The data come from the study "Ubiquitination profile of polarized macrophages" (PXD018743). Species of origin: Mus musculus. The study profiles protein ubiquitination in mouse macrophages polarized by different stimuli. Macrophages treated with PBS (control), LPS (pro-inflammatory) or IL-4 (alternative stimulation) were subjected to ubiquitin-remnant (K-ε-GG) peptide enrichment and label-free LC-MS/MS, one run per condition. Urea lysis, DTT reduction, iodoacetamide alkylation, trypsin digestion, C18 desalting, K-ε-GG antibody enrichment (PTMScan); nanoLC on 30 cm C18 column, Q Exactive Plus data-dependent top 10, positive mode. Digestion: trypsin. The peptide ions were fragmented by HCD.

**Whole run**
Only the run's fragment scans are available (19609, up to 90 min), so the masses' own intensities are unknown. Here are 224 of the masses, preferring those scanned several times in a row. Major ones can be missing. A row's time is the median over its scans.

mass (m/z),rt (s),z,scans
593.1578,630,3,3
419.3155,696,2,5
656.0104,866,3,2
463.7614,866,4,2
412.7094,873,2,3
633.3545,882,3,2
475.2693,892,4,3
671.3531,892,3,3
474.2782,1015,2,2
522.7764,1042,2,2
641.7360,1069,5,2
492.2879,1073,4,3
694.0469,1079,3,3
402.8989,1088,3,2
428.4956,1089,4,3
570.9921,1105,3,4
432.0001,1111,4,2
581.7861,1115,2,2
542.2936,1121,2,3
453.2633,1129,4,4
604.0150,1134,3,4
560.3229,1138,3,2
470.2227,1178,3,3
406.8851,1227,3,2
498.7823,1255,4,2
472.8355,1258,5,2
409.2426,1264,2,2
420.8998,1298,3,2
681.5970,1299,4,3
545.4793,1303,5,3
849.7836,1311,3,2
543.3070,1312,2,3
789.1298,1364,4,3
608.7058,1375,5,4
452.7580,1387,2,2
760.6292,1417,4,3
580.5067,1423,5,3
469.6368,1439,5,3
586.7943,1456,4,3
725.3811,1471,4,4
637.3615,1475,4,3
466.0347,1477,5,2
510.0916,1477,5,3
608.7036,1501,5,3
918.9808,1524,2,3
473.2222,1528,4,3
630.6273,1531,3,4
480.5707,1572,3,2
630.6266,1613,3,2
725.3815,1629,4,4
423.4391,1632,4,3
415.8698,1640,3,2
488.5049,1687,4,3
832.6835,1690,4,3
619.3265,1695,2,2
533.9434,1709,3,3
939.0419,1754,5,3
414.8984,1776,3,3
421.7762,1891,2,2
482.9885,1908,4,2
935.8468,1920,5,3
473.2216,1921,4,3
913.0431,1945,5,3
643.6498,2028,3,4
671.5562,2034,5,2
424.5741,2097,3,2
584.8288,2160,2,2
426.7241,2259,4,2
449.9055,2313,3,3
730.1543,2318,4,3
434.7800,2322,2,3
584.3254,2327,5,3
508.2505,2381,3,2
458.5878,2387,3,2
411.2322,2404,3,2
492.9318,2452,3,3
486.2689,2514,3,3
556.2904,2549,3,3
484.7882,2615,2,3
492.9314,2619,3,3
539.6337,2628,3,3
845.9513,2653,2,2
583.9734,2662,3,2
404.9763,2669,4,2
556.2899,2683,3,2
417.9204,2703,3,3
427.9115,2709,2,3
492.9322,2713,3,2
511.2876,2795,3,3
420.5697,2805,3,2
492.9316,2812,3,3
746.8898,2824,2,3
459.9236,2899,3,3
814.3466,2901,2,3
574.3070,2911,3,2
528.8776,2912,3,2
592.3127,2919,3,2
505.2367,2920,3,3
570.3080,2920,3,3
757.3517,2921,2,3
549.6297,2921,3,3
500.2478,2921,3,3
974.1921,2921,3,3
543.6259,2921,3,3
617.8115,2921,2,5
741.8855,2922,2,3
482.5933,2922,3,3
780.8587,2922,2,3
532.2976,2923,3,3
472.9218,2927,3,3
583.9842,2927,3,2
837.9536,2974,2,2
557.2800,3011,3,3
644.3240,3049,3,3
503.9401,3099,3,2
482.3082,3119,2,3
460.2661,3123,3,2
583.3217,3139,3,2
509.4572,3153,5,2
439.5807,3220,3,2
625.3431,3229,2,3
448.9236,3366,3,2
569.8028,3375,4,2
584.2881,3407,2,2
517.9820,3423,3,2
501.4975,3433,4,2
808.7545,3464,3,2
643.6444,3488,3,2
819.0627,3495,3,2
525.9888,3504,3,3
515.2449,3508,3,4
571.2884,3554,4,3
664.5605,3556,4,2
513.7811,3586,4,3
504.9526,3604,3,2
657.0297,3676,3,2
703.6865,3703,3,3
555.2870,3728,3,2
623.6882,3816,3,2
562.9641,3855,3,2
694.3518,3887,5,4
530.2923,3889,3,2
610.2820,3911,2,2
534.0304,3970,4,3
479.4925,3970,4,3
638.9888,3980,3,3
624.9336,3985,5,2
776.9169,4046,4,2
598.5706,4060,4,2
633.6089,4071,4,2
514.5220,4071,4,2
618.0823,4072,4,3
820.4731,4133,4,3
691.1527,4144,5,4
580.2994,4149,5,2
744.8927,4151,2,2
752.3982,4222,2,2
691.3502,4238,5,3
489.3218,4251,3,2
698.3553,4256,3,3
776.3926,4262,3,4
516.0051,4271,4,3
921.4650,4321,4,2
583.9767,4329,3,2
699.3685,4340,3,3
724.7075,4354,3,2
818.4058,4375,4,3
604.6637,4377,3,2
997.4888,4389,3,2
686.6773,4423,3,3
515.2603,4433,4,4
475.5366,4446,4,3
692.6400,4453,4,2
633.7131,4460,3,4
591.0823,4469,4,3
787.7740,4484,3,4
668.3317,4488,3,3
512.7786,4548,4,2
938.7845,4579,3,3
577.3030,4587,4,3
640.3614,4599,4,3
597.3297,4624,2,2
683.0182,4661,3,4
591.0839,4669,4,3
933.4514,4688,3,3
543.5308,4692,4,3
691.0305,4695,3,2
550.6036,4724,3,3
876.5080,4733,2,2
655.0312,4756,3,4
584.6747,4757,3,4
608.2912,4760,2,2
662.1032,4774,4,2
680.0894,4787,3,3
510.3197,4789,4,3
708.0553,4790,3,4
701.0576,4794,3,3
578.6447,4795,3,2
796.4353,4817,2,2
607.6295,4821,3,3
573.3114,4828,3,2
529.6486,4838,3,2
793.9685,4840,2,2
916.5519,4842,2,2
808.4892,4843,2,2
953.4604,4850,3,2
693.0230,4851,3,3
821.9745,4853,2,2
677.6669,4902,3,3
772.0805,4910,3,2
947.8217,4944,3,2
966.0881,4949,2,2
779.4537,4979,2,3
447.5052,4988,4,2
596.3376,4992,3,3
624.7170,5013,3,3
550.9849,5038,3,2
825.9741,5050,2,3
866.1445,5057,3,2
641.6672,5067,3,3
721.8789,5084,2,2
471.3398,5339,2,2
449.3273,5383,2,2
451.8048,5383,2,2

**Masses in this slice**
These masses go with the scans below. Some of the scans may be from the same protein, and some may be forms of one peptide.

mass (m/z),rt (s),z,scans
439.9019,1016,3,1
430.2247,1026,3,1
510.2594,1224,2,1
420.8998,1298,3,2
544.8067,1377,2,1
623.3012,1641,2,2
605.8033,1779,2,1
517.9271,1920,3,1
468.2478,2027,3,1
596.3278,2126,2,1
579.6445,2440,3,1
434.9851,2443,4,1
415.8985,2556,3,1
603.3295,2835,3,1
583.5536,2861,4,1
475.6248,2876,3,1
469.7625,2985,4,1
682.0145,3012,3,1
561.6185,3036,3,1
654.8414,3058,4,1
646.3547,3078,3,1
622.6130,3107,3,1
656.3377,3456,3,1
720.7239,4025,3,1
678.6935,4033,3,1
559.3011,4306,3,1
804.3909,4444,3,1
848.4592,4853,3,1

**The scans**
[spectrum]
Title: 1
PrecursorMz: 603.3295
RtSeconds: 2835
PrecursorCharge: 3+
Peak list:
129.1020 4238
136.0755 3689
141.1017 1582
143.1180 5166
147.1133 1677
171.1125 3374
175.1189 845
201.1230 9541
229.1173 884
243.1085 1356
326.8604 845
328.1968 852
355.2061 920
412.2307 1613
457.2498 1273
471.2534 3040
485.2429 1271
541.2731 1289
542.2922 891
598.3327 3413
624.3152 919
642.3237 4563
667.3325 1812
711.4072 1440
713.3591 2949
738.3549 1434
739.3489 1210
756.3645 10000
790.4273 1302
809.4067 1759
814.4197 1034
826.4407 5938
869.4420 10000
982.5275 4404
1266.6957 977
Sequence: DIK(gg)AGNILLNTEGHAK 99%
Peak assignments:
y7: 756.36
y8: 869.44
a2: 201.12
b7: 826.44
y6: 642.32
y9: 982.53
y1-H2O: 129.10
b3: 471.25
b6: 713.36
b7-NH3: 809.41
y1: 147.11
y4: 412.23
y7-H2O: 738.35
int. AGN: 243.11
y14++: 790.43
y5: 541.27
int. K(gg)AGN: 485.24
y7-NH3: 739.35
y12: 1266.70
y3: 355.21
y6-H2O: 624.32
b4: 542.29
b2: 229.12

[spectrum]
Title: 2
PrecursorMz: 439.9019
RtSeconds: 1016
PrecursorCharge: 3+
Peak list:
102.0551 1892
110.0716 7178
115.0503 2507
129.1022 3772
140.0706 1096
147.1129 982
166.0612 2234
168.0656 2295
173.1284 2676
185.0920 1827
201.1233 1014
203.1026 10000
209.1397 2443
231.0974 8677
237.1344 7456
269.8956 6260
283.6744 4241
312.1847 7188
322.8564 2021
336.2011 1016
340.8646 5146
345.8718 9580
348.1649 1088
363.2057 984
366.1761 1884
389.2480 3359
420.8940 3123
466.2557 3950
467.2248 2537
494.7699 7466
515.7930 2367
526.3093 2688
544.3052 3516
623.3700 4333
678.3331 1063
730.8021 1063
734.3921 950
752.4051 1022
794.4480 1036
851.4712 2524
Sequence: TEVHVEPHK(gg)K 99%
Peak assignments:
a2: 203.10
b2: 231.10
y7++: 494.77
int. VH: 237.13
y4++: 312.18
immonium H: 110.07
y1-H2O: 129.10
y8++: 544.31
y2: 389.25
y3: 526.31
b4: 467.22
y6: 851.47
int. VH-CO: 209.14
immonium E: 102.06
int. EVH: 366.18
int. EVH-H2O: 348.16
y5: 752.41
int. VHV: 336.20
y8+++: 363.21
y1: 147.11
y5-H2O: 734.39

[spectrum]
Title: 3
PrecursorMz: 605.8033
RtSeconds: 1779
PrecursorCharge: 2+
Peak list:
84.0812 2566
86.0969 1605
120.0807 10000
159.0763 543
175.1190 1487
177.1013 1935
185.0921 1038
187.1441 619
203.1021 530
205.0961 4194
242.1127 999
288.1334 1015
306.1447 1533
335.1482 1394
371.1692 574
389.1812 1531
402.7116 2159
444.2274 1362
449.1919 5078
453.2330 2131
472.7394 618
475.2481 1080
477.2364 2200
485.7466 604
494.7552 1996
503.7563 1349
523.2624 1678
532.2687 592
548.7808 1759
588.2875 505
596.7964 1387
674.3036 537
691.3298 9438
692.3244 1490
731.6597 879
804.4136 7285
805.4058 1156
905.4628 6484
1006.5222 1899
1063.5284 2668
Sequence: FGTTLK(gg)NC(cam)R 99%
Peak assignments:
immonium F: 120.08
y4: 691.33
y5: 804.41
y6: 905.46
y3: 449.19
b2: 205.10
y8: 1063.53
y5++: 402.71
y6++: 453.23
y7-H2O++: 494.76
a2: 177.10
y8-H2O++: 523.26
immonium L/I: 86.10
b3: 306.14
b4-H2O: 389.18
y1: 175.12
y2: 335.15
precursor-H2O++: 596.80
y6-H2O++: 444.23
y7++: 503.76
int. TT-H2O: 185.09
b3-H2O: 288.13
y8++: 532.27
int. GT: 159.08
y4-NH3: 674.30
int. TT: 203.10

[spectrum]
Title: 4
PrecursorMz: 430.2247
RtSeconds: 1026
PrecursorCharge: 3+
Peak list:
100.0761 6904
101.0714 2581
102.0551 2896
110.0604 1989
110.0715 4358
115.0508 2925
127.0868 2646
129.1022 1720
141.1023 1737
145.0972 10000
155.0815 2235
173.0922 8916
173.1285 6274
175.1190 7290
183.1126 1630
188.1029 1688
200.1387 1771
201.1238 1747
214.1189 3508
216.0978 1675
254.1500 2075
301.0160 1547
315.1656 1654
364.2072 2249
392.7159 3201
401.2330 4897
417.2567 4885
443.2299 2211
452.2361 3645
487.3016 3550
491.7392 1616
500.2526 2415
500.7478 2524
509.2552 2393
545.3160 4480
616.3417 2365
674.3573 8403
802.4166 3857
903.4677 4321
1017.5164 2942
Sequence: ATVNTQEQK(gg)R 99%
Peak assignments:
a2: 145.10
b2: 173.09
y4: 674.36
y1: 175.12
int. TV-CO: 173.13
y2: 417.26
y3: 545.32
y6: 903.47
y5: 802.42
y6++: 452.24
int. VN: 214.12
y7: 1017.52
immonium E: 102.06
immonium Q: 101.07
y7-NH3++: 500.75
y7-H2O++: 500.25
y7++: 509.26
b2-H2O: 155.08
y6-H2O++: 443.23
b3-H2O: 254.15
int. TV: 201.12
int. NT-CO: 188.10
int. NT: 216.10
int. TVN: 315.17
int. TV-H2O: 183.11

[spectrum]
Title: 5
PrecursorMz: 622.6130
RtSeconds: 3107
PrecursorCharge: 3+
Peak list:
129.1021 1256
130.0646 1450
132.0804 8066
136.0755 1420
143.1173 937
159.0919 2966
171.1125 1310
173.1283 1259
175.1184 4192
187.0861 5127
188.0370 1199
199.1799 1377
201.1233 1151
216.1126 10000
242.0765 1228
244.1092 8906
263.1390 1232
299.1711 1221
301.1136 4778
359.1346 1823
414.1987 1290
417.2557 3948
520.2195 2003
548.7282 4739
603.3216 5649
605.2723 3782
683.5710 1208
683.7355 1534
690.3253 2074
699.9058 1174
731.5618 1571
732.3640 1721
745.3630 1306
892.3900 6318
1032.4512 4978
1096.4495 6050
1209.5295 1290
Sequence: GWDQGLLGM(ox)C(cam)EGEK(gg)R 99%
Peak assignments:
a2: 216.11
b2: 244.11
y6: 892.39
y8: 1096.45
y4: 603.32
y8-CH4SO: 1032.45
int. DQG: 301.11
y8++: 548.73
y1: 175.12
y2: 417.26
y9++: 605.27
immonium W: 159.09
y11++: 690.33
y7++: 520.22
b3: 359.13
y5: 732.36
int. GL: 171.11
int. DQGL: 414.20
y9: 1209.53
int. QGL: 299.17
int. GL-CO: 143.12

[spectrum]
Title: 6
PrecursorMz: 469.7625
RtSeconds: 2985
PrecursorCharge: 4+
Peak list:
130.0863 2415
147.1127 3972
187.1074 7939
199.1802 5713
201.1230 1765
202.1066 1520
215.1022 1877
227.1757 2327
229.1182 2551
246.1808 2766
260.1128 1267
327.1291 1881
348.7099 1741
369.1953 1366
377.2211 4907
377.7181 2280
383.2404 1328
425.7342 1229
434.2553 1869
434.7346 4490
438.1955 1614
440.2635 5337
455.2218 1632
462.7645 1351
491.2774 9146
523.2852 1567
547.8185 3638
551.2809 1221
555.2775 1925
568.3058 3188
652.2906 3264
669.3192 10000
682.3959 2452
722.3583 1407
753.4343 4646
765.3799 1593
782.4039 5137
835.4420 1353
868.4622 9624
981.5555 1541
Sequence: DVKPDNLLLDAK(gg)GHVK 99%
Peak assignments:
b6: 669.32
y7: 868.46
y8++: 491.28
a2: 187.11
int. LL-CO: 199.18
y4: 440.26
b7: 782.40
y6++: 377.22
y6: 753.43
y7++: 434.73
y1: 147.11
y9++: 547.82
b6-NH3: 652.29
y2: 246.18
int. LD: 229.12
y5: 682.40
y1-NH3: 130.09
int. LL: 227.18
b5: 555.28
int. PDN: 327.13
b2: 215.10
int. LD-CO: 201.12
int. KPDN: 455.22
b7-NH3: 765.38
y3: 383.24
y7-H2O++: 425.73

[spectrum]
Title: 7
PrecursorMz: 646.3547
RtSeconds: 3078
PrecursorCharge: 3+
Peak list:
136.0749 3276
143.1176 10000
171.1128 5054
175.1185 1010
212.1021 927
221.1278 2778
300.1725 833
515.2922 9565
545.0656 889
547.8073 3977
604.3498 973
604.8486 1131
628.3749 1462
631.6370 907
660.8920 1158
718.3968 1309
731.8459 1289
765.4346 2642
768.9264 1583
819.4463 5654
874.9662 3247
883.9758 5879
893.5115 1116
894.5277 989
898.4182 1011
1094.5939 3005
Sequence: AVETTDIISK(gg)HLPGVSR 99%
Peak assignments:
a2: 143.12
y5: 515.29
y15++: 883.98
y14++: 819.45
b2: 171.11
y9++: 547.81
y15-H2O++: 874.97
y9: 1094.59
y7: 765.43
y13++: 768.93
y6: 628.37
y12++: 718.40
y11++: 660.89
y10++ iso1: 604.85
y1: 175.12
y10++: 604.35

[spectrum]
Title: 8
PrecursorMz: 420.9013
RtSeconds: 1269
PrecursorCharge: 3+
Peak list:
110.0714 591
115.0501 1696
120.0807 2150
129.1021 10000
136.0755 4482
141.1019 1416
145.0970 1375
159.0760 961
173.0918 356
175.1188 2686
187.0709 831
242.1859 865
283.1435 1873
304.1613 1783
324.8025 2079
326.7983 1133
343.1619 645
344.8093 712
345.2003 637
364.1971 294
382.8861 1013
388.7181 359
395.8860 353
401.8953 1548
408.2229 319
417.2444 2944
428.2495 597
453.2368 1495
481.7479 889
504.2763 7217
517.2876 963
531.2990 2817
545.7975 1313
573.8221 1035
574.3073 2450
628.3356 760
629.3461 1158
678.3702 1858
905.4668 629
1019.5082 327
Sequence: LKDASK(gg)SLER 95%
Peak assignments:
y4: 504.28
y3: 417.24
y1: 175.12
y9++: 574.31
y2: 304.16
b2: 242.19
b4: 428.25
y8: 1019.51
y6-H2O++: 408.22

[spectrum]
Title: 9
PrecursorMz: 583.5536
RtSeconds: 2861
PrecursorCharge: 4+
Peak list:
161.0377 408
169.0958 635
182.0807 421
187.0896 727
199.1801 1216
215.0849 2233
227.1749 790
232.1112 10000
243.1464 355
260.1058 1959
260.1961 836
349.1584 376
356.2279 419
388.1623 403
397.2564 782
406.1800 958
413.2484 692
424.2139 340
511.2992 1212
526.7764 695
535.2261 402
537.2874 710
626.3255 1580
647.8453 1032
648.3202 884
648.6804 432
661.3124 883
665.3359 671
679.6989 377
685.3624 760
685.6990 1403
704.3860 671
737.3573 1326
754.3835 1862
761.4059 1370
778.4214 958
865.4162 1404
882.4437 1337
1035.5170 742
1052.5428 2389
Sequence: C(cam)VQTAHNILK(gg)GLQQDNHLK 99%
Peak assignments:
a2: 232.11
y9: 1052.54
b2: 260.11
y6: 754.38
y5: 626.33
y7-NH3: 865.42
y7: 882.44
y6-NH3: 737.36
int. IL-CO: 199.18
y4: 511.30
y10++: 647.85
b7++: 406.18
y2: 260.20
int. IL: 227.17
y3: 397.26
y9-NH3: 1035.52
y9++: 526.78
int. LK(gg)G: 413.25
y11++: 704.39
y16+++: 648.68
int. LK(gg): 356.23
b3: 388.16
b6++: 349.16

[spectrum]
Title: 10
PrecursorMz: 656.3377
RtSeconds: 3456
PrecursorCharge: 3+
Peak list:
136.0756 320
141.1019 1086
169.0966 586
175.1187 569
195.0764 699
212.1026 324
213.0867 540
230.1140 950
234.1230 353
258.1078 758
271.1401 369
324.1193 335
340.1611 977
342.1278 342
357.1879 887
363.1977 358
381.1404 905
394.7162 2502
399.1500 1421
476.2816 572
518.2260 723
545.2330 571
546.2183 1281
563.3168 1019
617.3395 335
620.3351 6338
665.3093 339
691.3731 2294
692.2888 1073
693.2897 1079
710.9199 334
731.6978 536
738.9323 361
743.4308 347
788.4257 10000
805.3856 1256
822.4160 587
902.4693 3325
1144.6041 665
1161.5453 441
Sequence: QETGFFLK(gg)NPAGSITSR 99%
Peak assignments:
y8: 788.43
y6: 620.34
y9: 902.47
y8++: 394.72
y7: 691.37
b4-NH3: 399.15
b5-NH3: 546.22
b7-H2O: 805.39
int. PA-CO: 141.10
b6-NH3: 693.29
y5: 563.32
int. NPAG: 340.16
a2: 230.11
int. K(gg)N: 357.19
b2: 258.11
y10: 1144.60
int. PA: 169.10
y4: 476.28
b5-H2O: 545.23
y1: 175.12
y3: 363.20
b3-NH3: 342.13
int. FLK(gg)N: 617.34
int. NP: 212.10

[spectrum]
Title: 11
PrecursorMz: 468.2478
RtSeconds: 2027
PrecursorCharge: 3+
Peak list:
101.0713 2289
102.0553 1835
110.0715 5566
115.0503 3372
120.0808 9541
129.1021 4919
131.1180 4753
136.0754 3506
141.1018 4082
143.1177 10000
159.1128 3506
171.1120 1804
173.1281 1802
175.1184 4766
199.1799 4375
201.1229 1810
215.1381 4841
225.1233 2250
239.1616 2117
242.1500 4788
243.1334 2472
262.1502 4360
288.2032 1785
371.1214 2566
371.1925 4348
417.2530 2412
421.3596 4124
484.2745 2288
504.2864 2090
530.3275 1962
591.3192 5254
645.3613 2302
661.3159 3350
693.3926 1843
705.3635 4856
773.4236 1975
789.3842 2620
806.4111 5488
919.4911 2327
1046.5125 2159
Sequence: GLSVDSAQEVK(gg)R 99%
Peak assignments:
a2: 143.12
y1: 175.12
y2: 417.25
y4: 645.36
immonium Q: 101.07
y8: 1046.51
y5: 773.42
immonium E: 102.06
b2: 171.11

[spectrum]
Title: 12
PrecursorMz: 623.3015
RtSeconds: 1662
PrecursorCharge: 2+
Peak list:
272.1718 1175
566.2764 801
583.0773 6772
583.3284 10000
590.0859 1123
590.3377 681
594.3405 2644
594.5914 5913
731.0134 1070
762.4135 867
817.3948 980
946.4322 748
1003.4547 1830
Sequence: K(gg)GESGQSWPR 90%
Peak assignments:
y9: 1003.45
y2: 272.17
y7: 817.39
y8: 946.43

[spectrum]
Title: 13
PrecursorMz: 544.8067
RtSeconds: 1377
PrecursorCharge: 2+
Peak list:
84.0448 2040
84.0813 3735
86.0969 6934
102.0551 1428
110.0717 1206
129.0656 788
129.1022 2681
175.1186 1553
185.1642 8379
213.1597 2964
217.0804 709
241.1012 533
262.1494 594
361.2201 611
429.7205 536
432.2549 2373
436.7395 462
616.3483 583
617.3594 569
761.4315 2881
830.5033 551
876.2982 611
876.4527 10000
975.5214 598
Sequence: LVDSK(gg)AVSR 99%
Peak assignments:
y7: 876.45
a2: 185.16
immonium L/I: 86.10
b2: 213.16
y6: 761.43
y4: 432.25
y1: 175.12
y3: 361.22
y8: 975.52
y2: 262.15
y7-H2O++: 429.72

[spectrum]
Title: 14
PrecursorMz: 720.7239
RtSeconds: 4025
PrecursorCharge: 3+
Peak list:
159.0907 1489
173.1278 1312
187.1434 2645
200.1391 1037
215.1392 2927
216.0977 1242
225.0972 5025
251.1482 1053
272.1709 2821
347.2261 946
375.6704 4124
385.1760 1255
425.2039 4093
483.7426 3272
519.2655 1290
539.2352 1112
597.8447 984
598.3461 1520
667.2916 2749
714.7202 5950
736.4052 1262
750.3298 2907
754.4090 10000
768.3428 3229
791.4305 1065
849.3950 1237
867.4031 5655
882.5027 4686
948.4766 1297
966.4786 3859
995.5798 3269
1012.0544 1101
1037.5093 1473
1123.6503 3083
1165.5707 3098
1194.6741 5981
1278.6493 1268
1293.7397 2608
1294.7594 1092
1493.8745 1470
Sequence: HSQWQTVVAQIKPFYTVK 99%
Peak assignments:
y6: 754.41
y10: 1194.67
precursor-H2O+++: 714.72
b7: 867.40
b2: 225.10
y7: 882.50
b6-H2O++: 375.67
b7-H2O++: 425.20
b8: 966.48
b8++: 483.74
y8: 995.58
b6: 768.34
b10: 1165.57
y9: 1123.65
b6-H2O: 750.33
b5: 667.29
y11: 1293.74
immonium W: 159.09
b9: 1037.51
y13: 1493.87
b8-H2O: 948.48
b9++: 519.27
b11: 1278.65
y6-H2O: 736.41
int. SQ: 216.10
b7-H2O: 849.40
b4: 539.24
y17++: 1012.05
y10++: 597.84
y3: 347.23

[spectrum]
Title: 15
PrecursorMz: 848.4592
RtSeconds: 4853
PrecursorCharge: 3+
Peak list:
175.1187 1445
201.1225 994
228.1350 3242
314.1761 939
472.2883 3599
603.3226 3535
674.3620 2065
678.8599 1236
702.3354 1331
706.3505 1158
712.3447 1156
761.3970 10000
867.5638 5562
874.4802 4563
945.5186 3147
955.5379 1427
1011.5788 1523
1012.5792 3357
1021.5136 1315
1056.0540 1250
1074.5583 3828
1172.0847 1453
Sequence: VQESLAK(gg)STQVALEALSAMPTVR 90%
Peak assignments:
y7: 761.40
y8: 874.48
y10: 1074.56
y4: 472.29
y5: 603.32
b2: 228.14
y9: 945.52
y6: 674.36
y1: 175.12
b12++: 678.86
int. SL: 201.12

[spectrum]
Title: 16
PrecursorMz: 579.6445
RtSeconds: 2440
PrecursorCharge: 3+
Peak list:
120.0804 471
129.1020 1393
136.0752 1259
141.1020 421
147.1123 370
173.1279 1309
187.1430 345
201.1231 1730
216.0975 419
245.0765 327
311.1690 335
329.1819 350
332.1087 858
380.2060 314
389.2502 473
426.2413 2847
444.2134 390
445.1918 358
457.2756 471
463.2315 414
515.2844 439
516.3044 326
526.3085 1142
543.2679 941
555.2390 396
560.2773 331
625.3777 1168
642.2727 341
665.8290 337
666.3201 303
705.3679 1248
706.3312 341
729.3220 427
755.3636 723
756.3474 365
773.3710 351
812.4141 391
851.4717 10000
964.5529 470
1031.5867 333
Sequence: LSEDLNTIPEVHK(gg)K 99%
Peak assignments:
y6: 851.47
y6++: 426.24
b2: 201.12
y1-H2O: 129.10
a2: 173.13
int. PEVHK(gg): 705.37
y4: 625.38
y3: 526.31
int. SED: 332.11
y2: 389.25
y7: 964.55
int. NT: 216.10
int. PEVH: 463.23
y13++: 812.41
y1: 147.11
b4: 445.19
b7: 773.37
int. LNT: 329.18
b12-H2O++: 665.83
int. LNT-H2O: 311.17
int. ED: 245.08
int. HK(gg): 380.21
b12-NH3++: 666.32

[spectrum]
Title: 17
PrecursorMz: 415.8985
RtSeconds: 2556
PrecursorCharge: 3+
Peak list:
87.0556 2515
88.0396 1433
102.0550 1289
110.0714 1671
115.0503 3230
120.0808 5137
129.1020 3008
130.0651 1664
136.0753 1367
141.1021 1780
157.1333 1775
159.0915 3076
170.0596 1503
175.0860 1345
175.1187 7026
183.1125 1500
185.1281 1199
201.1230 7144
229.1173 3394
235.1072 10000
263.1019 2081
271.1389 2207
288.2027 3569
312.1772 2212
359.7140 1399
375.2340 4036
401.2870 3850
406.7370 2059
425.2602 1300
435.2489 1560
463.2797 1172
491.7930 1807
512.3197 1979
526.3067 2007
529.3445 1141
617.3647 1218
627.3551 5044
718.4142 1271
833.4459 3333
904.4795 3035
Sequence: LDLADTK(gg)SIR 99%
Peak assignments:
a2: 201.12
y1: 175.12
y3: 375.23
y2: 288.20
b2: 229.12
y6: 833.45
y7: 904.48
immonium D: 88.04
y5++: 359.71
y5: 718.41
y4: 617.36

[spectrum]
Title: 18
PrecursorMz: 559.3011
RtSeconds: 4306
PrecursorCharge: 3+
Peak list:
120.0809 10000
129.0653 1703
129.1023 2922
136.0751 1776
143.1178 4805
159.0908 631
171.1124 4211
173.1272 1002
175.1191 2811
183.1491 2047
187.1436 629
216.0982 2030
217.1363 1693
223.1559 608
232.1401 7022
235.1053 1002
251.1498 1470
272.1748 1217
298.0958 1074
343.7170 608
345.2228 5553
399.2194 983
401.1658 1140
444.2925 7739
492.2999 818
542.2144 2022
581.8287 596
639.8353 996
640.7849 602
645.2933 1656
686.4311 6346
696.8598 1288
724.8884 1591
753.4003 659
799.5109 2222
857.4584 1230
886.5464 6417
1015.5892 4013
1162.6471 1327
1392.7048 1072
Sequence: LGLDDFESLK(gg)VIGR 90%
Peak assignments:
immonium F: 120.08
y4: 444.29
y2: 232.14
y7: 886.55
y5: 686.43
y3: 345.22
a2: 143.12
b2: 171.11
y8: 1015.59
y1: 175.12
y6: 799.51
y9: 1162.65
y11++: 696.86
int. GLDD: 401.17
y11: 1392.70
b4: 399.22
y12++: 753.40
y5++: 343.72
y9++: 581.83

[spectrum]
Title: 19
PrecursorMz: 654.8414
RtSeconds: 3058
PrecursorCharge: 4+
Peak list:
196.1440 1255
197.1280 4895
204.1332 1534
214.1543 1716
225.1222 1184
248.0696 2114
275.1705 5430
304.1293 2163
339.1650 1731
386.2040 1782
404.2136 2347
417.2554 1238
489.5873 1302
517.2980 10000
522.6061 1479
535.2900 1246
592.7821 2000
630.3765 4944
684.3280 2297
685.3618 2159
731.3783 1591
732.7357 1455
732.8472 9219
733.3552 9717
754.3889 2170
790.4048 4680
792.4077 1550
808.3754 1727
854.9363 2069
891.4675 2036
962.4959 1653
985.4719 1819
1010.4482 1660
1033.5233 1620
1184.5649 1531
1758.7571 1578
Sequence: QIDPVVLK(gg)HC(cam)HAAAATC(cam)ILEAGK 90%
Peak assignments:
y5: 517.30
y3: 275.17
y6: 630.38
int. PV: 197.13
y7: 790.40
y4: 404.21
b15-NH3++: 854.94
y8: 891.47
b17-NH3++: 985.47
y4-H2O: 386.20
b3-H2O: 339.17
a2: 214.15
y9: 962.50
y10: 1033.52
b13++: 792.41
y2: 204.13
b5-H2O: 535.29
b2-NH3: 225.12

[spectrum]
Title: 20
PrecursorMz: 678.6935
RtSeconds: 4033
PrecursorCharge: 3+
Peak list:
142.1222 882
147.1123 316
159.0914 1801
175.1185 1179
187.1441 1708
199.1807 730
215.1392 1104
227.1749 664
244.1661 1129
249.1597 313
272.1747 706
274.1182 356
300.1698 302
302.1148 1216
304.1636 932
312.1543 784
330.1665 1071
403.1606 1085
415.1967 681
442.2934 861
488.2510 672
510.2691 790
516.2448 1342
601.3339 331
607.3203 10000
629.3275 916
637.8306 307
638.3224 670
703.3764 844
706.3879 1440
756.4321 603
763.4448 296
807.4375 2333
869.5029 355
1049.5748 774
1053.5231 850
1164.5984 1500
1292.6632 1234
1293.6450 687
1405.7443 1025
Sequence: ITDWILQDK(gg)TVPSFTR 99%
Peak assignments:
y5: 607.32
y7: 807.44
immonium W: 159.09
a2: 187.14
y9: 1164.60
y6: 706.39
b4: 516.24
y10: 1292.66
int. DW: 302.11
y1: 175.12
b2: 215.14
int. TDW: 403.16
b3: 330.17
y11: 1405.74
y5++: 304.16
b5: 629.33
y11++: 703.38
y4: 510.27
b3-H2O: 312.15
y8: 1049.57
int. IL-CO: 199.18
int. WI-CO: 272.17
int. DWI: 415.20
a4: 488.25
y10-NH3++: 638.32
int. IL: 227.17
int. DW-CO: 274.12
a5: 601.33
y10-H2O++: 637.83
int. WI: 300.17

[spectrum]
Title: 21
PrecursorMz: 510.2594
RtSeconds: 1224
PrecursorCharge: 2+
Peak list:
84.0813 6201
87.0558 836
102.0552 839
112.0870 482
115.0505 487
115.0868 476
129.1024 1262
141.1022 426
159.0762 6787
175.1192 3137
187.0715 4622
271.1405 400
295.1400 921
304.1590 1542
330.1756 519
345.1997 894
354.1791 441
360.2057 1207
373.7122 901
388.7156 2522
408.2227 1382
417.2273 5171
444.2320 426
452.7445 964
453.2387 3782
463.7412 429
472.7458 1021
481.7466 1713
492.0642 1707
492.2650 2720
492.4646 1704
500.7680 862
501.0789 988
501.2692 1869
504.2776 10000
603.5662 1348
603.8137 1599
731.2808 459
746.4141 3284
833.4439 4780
Relative to scan 8, the neutral mass is about 241.18 Da lighter. The peaks in common include that scan's y1, y2 and y4. Moved by the same mass: scan 8's b4 to 187.07 (b2 here).
Sequence: DASK(gg)SLER 99%
Peak assignments:
y4: 504.28
a2: 159.08
y6++: 417.23
y6: 833.44
b2: 187.07
y5: 746.41
y1: 175.12
y2: 304.16
y6-H2O++: 408.22
y7++: 452.74
y5++: 373.71
immonium E: 102.06
int. SK(gg): 330.18
immonium R-NH3: 112.09
y7-NH3++: 444.23

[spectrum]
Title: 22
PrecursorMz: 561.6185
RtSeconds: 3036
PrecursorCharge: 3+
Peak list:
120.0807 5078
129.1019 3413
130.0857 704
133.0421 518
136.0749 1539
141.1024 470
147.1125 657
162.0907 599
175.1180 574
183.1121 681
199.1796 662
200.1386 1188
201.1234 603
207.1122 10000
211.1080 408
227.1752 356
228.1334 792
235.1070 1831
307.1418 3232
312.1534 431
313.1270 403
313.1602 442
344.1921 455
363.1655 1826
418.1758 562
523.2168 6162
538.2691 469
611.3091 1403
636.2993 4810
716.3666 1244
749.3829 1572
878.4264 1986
Sequence: SFQVTK(gg)EIISEC(cam)K 99%
Peak assignments:
a2: 207.11
y4: 523.22
immonium F: 120.08
y5: 636.30
y1-H2O: 129.10
y2: 307.14
y7: 878.43
b2: 235.11
b3: 363.17
y6: 749.38
y9++: 611.31
int. QV-CO: 200.14
int. QV: 228.13
y1-NH3: 130.09
int. VT-H2O: 183.11
int. II-CO: 199.18
y1: 147.11
int. VT: 201.12
y3-H2O: 418.18
immonium C(cam): 133.04
int. TK(gg): 344.19
int. II: 227.18

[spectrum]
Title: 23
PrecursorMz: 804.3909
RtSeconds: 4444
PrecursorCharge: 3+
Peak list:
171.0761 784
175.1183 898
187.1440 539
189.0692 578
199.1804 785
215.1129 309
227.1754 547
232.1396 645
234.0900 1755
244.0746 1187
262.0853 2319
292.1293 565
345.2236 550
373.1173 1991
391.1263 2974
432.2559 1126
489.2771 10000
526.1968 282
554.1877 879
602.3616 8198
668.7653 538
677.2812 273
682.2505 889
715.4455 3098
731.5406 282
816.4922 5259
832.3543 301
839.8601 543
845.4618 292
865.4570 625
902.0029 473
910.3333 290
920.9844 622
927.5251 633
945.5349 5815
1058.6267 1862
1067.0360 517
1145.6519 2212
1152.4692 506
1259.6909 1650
Sequence: C(cam)TEYQNNK(gg)NSLETLLGSIGR 99%
Peak assignments:
y5: 489.28
y6: 602.36
y9: 945.53
y8: 816.49
y7: 715.45
b3: 391.13
b2: 262.09
y11: 1145.65
b3-H2O: 373.12
y10: 1058.63
a2: 234.09
y12: 1259.69
b2-H2O: 244.07
y4: 432.26
y1: 175.12
b5: 682.25
b4: 554.19
int. LL-CO: 199.18
y2: 232.14
y9-H2O: 927.53
y15++: 865.46
y16-NH3++: 920.98
int. YQ: 292.13
y3: 345.22
int. LL: 227.18
b13-H2O++: 839.86
b10-NH3++: 668.77
y18-NH3++: 1067.04
b8: 1152.47
y2-NH3: 215.11
b7: 910.33
a4: 526.20
b10++: 677.28

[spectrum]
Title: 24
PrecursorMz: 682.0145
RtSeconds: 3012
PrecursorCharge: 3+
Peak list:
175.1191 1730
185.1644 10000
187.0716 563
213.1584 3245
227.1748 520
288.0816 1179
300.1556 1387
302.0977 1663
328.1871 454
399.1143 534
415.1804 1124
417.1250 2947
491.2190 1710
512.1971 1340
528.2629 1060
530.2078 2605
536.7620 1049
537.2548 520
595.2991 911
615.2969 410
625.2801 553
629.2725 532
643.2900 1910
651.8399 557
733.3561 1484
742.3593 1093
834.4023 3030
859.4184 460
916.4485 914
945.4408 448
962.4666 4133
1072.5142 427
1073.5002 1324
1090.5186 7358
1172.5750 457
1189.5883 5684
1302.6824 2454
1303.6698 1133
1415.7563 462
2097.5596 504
Sequence: VLDDGELLVQQTK(gg)NSDR 99%
Peak assignments:
a2: 185.16
y8: 1090.52
y9: 1189.59
y7: 962.47
b2: 213.16
y6: 834.40
int. DDGE: 417.13
y10: 1302.68
y1: 175.12
y4: 491.22
int. DGE: 302.10
y5: 733.36
int. GEL: 300.16
y8-NH3: 1073.50
int. DDG: 288.08
int. DGEL: 415.18
b7: 742.36
y8-H2O++: 536.76
y15++: 916.45
y9++: 595.30
int. GE: 187.07
y10++: 651.84
b6: 629.27
int. LL: 227.17
y8-NH3++: 537.25
y11: 1415.76
y9-NH3: 1172.58
b3: 328.19
y7-NH3: 945.44
y8-H2O: 1072.51

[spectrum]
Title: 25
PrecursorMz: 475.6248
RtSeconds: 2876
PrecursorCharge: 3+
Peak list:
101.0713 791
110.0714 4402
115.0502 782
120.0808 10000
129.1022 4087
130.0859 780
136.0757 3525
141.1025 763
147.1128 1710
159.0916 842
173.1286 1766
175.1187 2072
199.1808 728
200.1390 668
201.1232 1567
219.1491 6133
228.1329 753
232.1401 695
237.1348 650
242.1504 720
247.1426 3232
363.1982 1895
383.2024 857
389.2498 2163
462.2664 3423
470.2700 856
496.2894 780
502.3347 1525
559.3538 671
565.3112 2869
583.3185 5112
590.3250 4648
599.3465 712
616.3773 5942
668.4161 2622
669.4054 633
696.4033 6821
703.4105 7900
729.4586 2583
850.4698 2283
Sequence: REPLSLINLK(gg)K 99%
Peak assignments:
b6: 696.40
y4: 616.38
b5: 583.32
y1-H2O: 129.10
b8++: 462.27
b5-H2O: 565.31
y5: 729.46
y2: 389.25
y1: 147.11
y3: 502.33
b3: 383.20
int. NLK(gg): 470.27
y1-NH3: 130.09
b4: 496.29
y4-NH3: 599.35

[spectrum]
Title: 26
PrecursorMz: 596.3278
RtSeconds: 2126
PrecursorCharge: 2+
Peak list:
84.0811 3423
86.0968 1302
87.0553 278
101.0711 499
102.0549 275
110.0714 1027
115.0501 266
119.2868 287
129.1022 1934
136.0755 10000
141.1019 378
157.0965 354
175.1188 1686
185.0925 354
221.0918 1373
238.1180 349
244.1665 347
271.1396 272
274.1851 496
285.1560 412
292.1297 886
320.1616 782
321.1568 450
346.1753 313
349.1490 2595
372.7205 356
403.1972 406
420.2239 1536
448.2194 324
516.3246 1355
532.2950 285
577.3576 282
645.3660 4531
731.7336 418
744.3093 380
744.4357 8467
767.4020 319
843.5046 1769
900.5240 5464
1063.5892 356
Sequence: GAYGVVEK(gg)VR 99%
Peak assignments:
immonium Y: 136.08
y5: 744.44
y7: 900.52
y4: 645.37
b4: 349.15
int. GV-CO: 129.10
y6: 843.50
y1: 175.12
a5: 420.22
int. YG: 221.09
y3: 516.32
b3: 292.13
int. YGV: 320.16
a2: 101.07
y2: 274.19
a4: 321.16
y8: 1063.59
y5++: 372.72
int. GV: 157.10
b5: 448.22
y8++: 532.30
immonium E: 102.05

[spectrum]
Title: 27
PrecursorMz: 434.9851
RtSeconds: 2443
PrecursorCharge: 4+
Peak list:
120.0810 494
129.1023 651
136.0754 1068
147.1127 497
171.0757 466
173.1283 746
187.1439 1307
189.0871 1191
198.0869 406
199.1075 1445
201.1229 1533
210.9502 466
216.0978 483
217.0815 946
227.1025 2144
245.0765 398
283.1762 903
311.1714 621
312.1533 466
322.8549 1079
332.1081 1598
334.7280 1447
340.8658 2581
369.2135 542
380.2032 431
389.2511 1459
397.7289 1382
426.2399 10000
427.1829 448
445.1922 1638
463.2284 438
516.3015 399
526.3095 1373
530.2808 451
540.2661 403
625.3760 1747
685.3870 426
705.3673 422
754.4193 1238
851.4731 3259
Same neutral mass as scan 16, at another charge and at about the same time. The peaks in common include scan 16's b2, b4, y1, y2, y3, y4, y6 and y6++.
Sequence: LSEDLNTIPEVHK(gg)K 99%
Peak assignments:
y6++: 426.24
y6: 851.47
int. PE: 227.10
y4: 625.38
b4: 445.19
int. SED: 332.11
b2: 201.12
y2: 389.25
int. PE-CO: 199.11
y3: 526.31
y5: 754.42
int. SE-CO: 189.09
int. SE: 217.08
a2: 173.13
y1-H2O: 129.10
y1: 147.11
int. NT: 216.10
b3-H2O: 312.15
b4-H2O: 427.18
int. PEVH: 463.23
int. HK(gg): 380.20
int. PEVHK(gg): 705.37
int. NT-H2O: 198.09
b5-H2O: 540.27
int. ED: 245.08

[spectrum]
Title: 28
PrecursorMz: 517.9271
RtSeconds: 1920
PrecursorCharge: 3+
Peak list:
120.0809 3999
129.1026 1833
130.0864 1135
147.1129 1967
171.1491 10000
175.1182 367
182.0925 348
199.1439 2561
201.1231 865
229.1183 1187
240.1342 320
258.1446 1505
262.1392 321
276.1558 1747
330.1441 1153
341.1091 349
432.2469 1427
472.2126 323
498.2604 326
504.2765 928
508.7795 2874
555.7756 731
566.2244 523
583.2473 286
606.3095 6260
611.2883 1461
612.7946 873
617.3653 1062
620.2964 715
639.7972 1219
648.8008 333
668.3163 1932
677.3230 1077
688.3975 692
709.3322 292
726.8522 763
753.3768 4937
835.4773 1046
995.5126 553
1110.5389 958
Sequence: VVENDK(gg)FSSGVEK 99%
Peak assignments:
a2: 171.15
y6: 606.31
y7: 753.38
immonium F: 120.08
b2: 199.14
y1: 147.11
y11-H2O++: 668.32
y1-H2O: 129.10
y2: 276.16
y2-H2O: 258.14
y4: 432.25
int. VE: 229.12
y1-NH3: 130.09
y11++: 677.32
y9: 1110.54
y10++: 612.79
int. VE-CO: 201.12
y12++: 726.85
y9++: 555.78
y8: 995.51
y8++: 498.26
int. NDK(gg): 472.21

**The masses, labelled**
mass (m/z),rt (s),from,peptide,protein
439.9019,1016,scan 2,TEVHVEPHK(gg)K,Ubash3b
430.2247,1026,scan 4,ATVNTQEQK(gg)R,Map2k3
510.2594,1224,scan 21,DASK(gg)SLER,Commd3
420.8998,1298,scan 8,LKDASK(gg)SLER,Commd3
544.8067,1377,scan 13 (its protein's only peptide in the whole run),LVDSK(gg)AVSR,Elf1 (rests on one peptide)
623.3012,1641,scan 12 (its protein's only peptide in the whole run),K(gg)GESGQSWPR,Ptges3 (rests on one peptide)
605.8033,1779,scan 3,FGTTLK(gg)NC(cam)R,Azin1
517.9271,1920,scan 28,VVENDK(gg)FSSGVEK,Azin1
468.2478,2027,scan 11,GLSVDSAQEVK(gg)R,Trrap
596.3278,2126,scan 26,GAYGVVEK(gg)VR,Map2k3
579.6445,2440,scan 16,LSEDLNTIPEVHK(gg)K,Azin1
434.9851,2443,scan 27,LSEDLNTIPEVHK(gg)K,Azin1
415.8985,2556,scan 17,LDLADTK(gg)SIR,Rdh11
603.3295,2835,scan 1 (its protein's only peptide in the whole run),DIK(gg)AGNILLNTEGHAK,Stk3 (or a close relative) (rests on one peptide)
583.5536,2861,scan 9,C(cam)VQTAHNILK(gg)GLQQDNHLK,Ubash3b
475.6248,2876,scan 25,REPLSLINLK(gg)K,Pgam5
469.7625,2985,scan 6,DVKPDNLLLDAK(gg)GHVK,Stk38l
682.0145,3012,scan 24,VLDDGELLVQQTK(gg)NSDR,Nsf
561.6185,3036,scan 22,SFQVTK(gg)EIISEC(cam)K,Ubash3b
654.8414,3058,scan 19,QIDPVVLK(gg)HC(cam)HAAAATC(cam)ILEAGK,Commd3
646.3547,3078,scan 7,AVETTDIISK(gg)HLPGVSR,Pgam5
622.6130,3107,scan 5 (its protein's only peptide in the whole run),GWDQGLLGM(ox)C(cam)EGEK(gg)R,Fkbp2 (rests on one peptide)
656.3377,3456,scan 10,QETGFFLK(gg)NPAGSITSR,Tap1
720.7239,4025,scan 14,HSQWQTVVAQIKPFYTVK,Azin1
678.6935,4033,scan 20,ITDWILQDK(gg)TVPSFTR,Tap1
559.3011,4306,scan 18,LGLDDFESLK(gg)VIGR,Stk38l
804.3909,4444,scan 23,C(cam)TEYQNNK(gg)NSLETLLGSIGR,Commd3
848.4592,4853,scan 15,VQESLAK(gg)STQVALEALSAMPTVR,Tap1

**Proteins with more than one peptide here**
- Scans 2, 9 and 22: 3 peptides of Ubiquitin-associated and SH3 domain-containing protein B (Ubash3b, Q8BGG7). These scans cover residues 189-198, 463-481 and 542-554 of its 638 residues.
- Scans 3, 14, 16, 27 and 28: 4 peptides of Antizyme inhibitor 1 (Azin1, O35484). These scans cover residues 52-69, 170-178, 292-304 and 328-341 of its 448 residues.
- Scans 4 and 26: 2 peptides of Dual specificity mitogen-activated protein kinase kinase 3 (Map2k3, O09110). These scans cover residues 73-82 and 97-106 of its 347 residues.
- Scans 6 and 18: 2 peptides of Serine/threonine-protein kinase 38-like (Stk38l, Q7TSE6). These scans cover residues 85-98 and 213-228 of its 464 residues.
- Scans 7 and 25: 2 peptides of Serine/threonine-protein phosphatase PGAM5, mitochondrial (Pgam5, Q8BX10). These scans cover residues 64-74 and 152-168 of its 288 residues.
- Scans 8, 19, 21 and 23: 4 peptides of COMM domain-containing protein 3 (Commd3, Q63829). These scans cover residues 53-75, 101-120 and 182-191 of its 195 residues.
- Scans 10, 15 and 20: 3 peptides of Antigen peptide transporter 1 (Tap1, P21958). These scans cover residues 187-202, 247-263 and 332-354 of its 724 residues.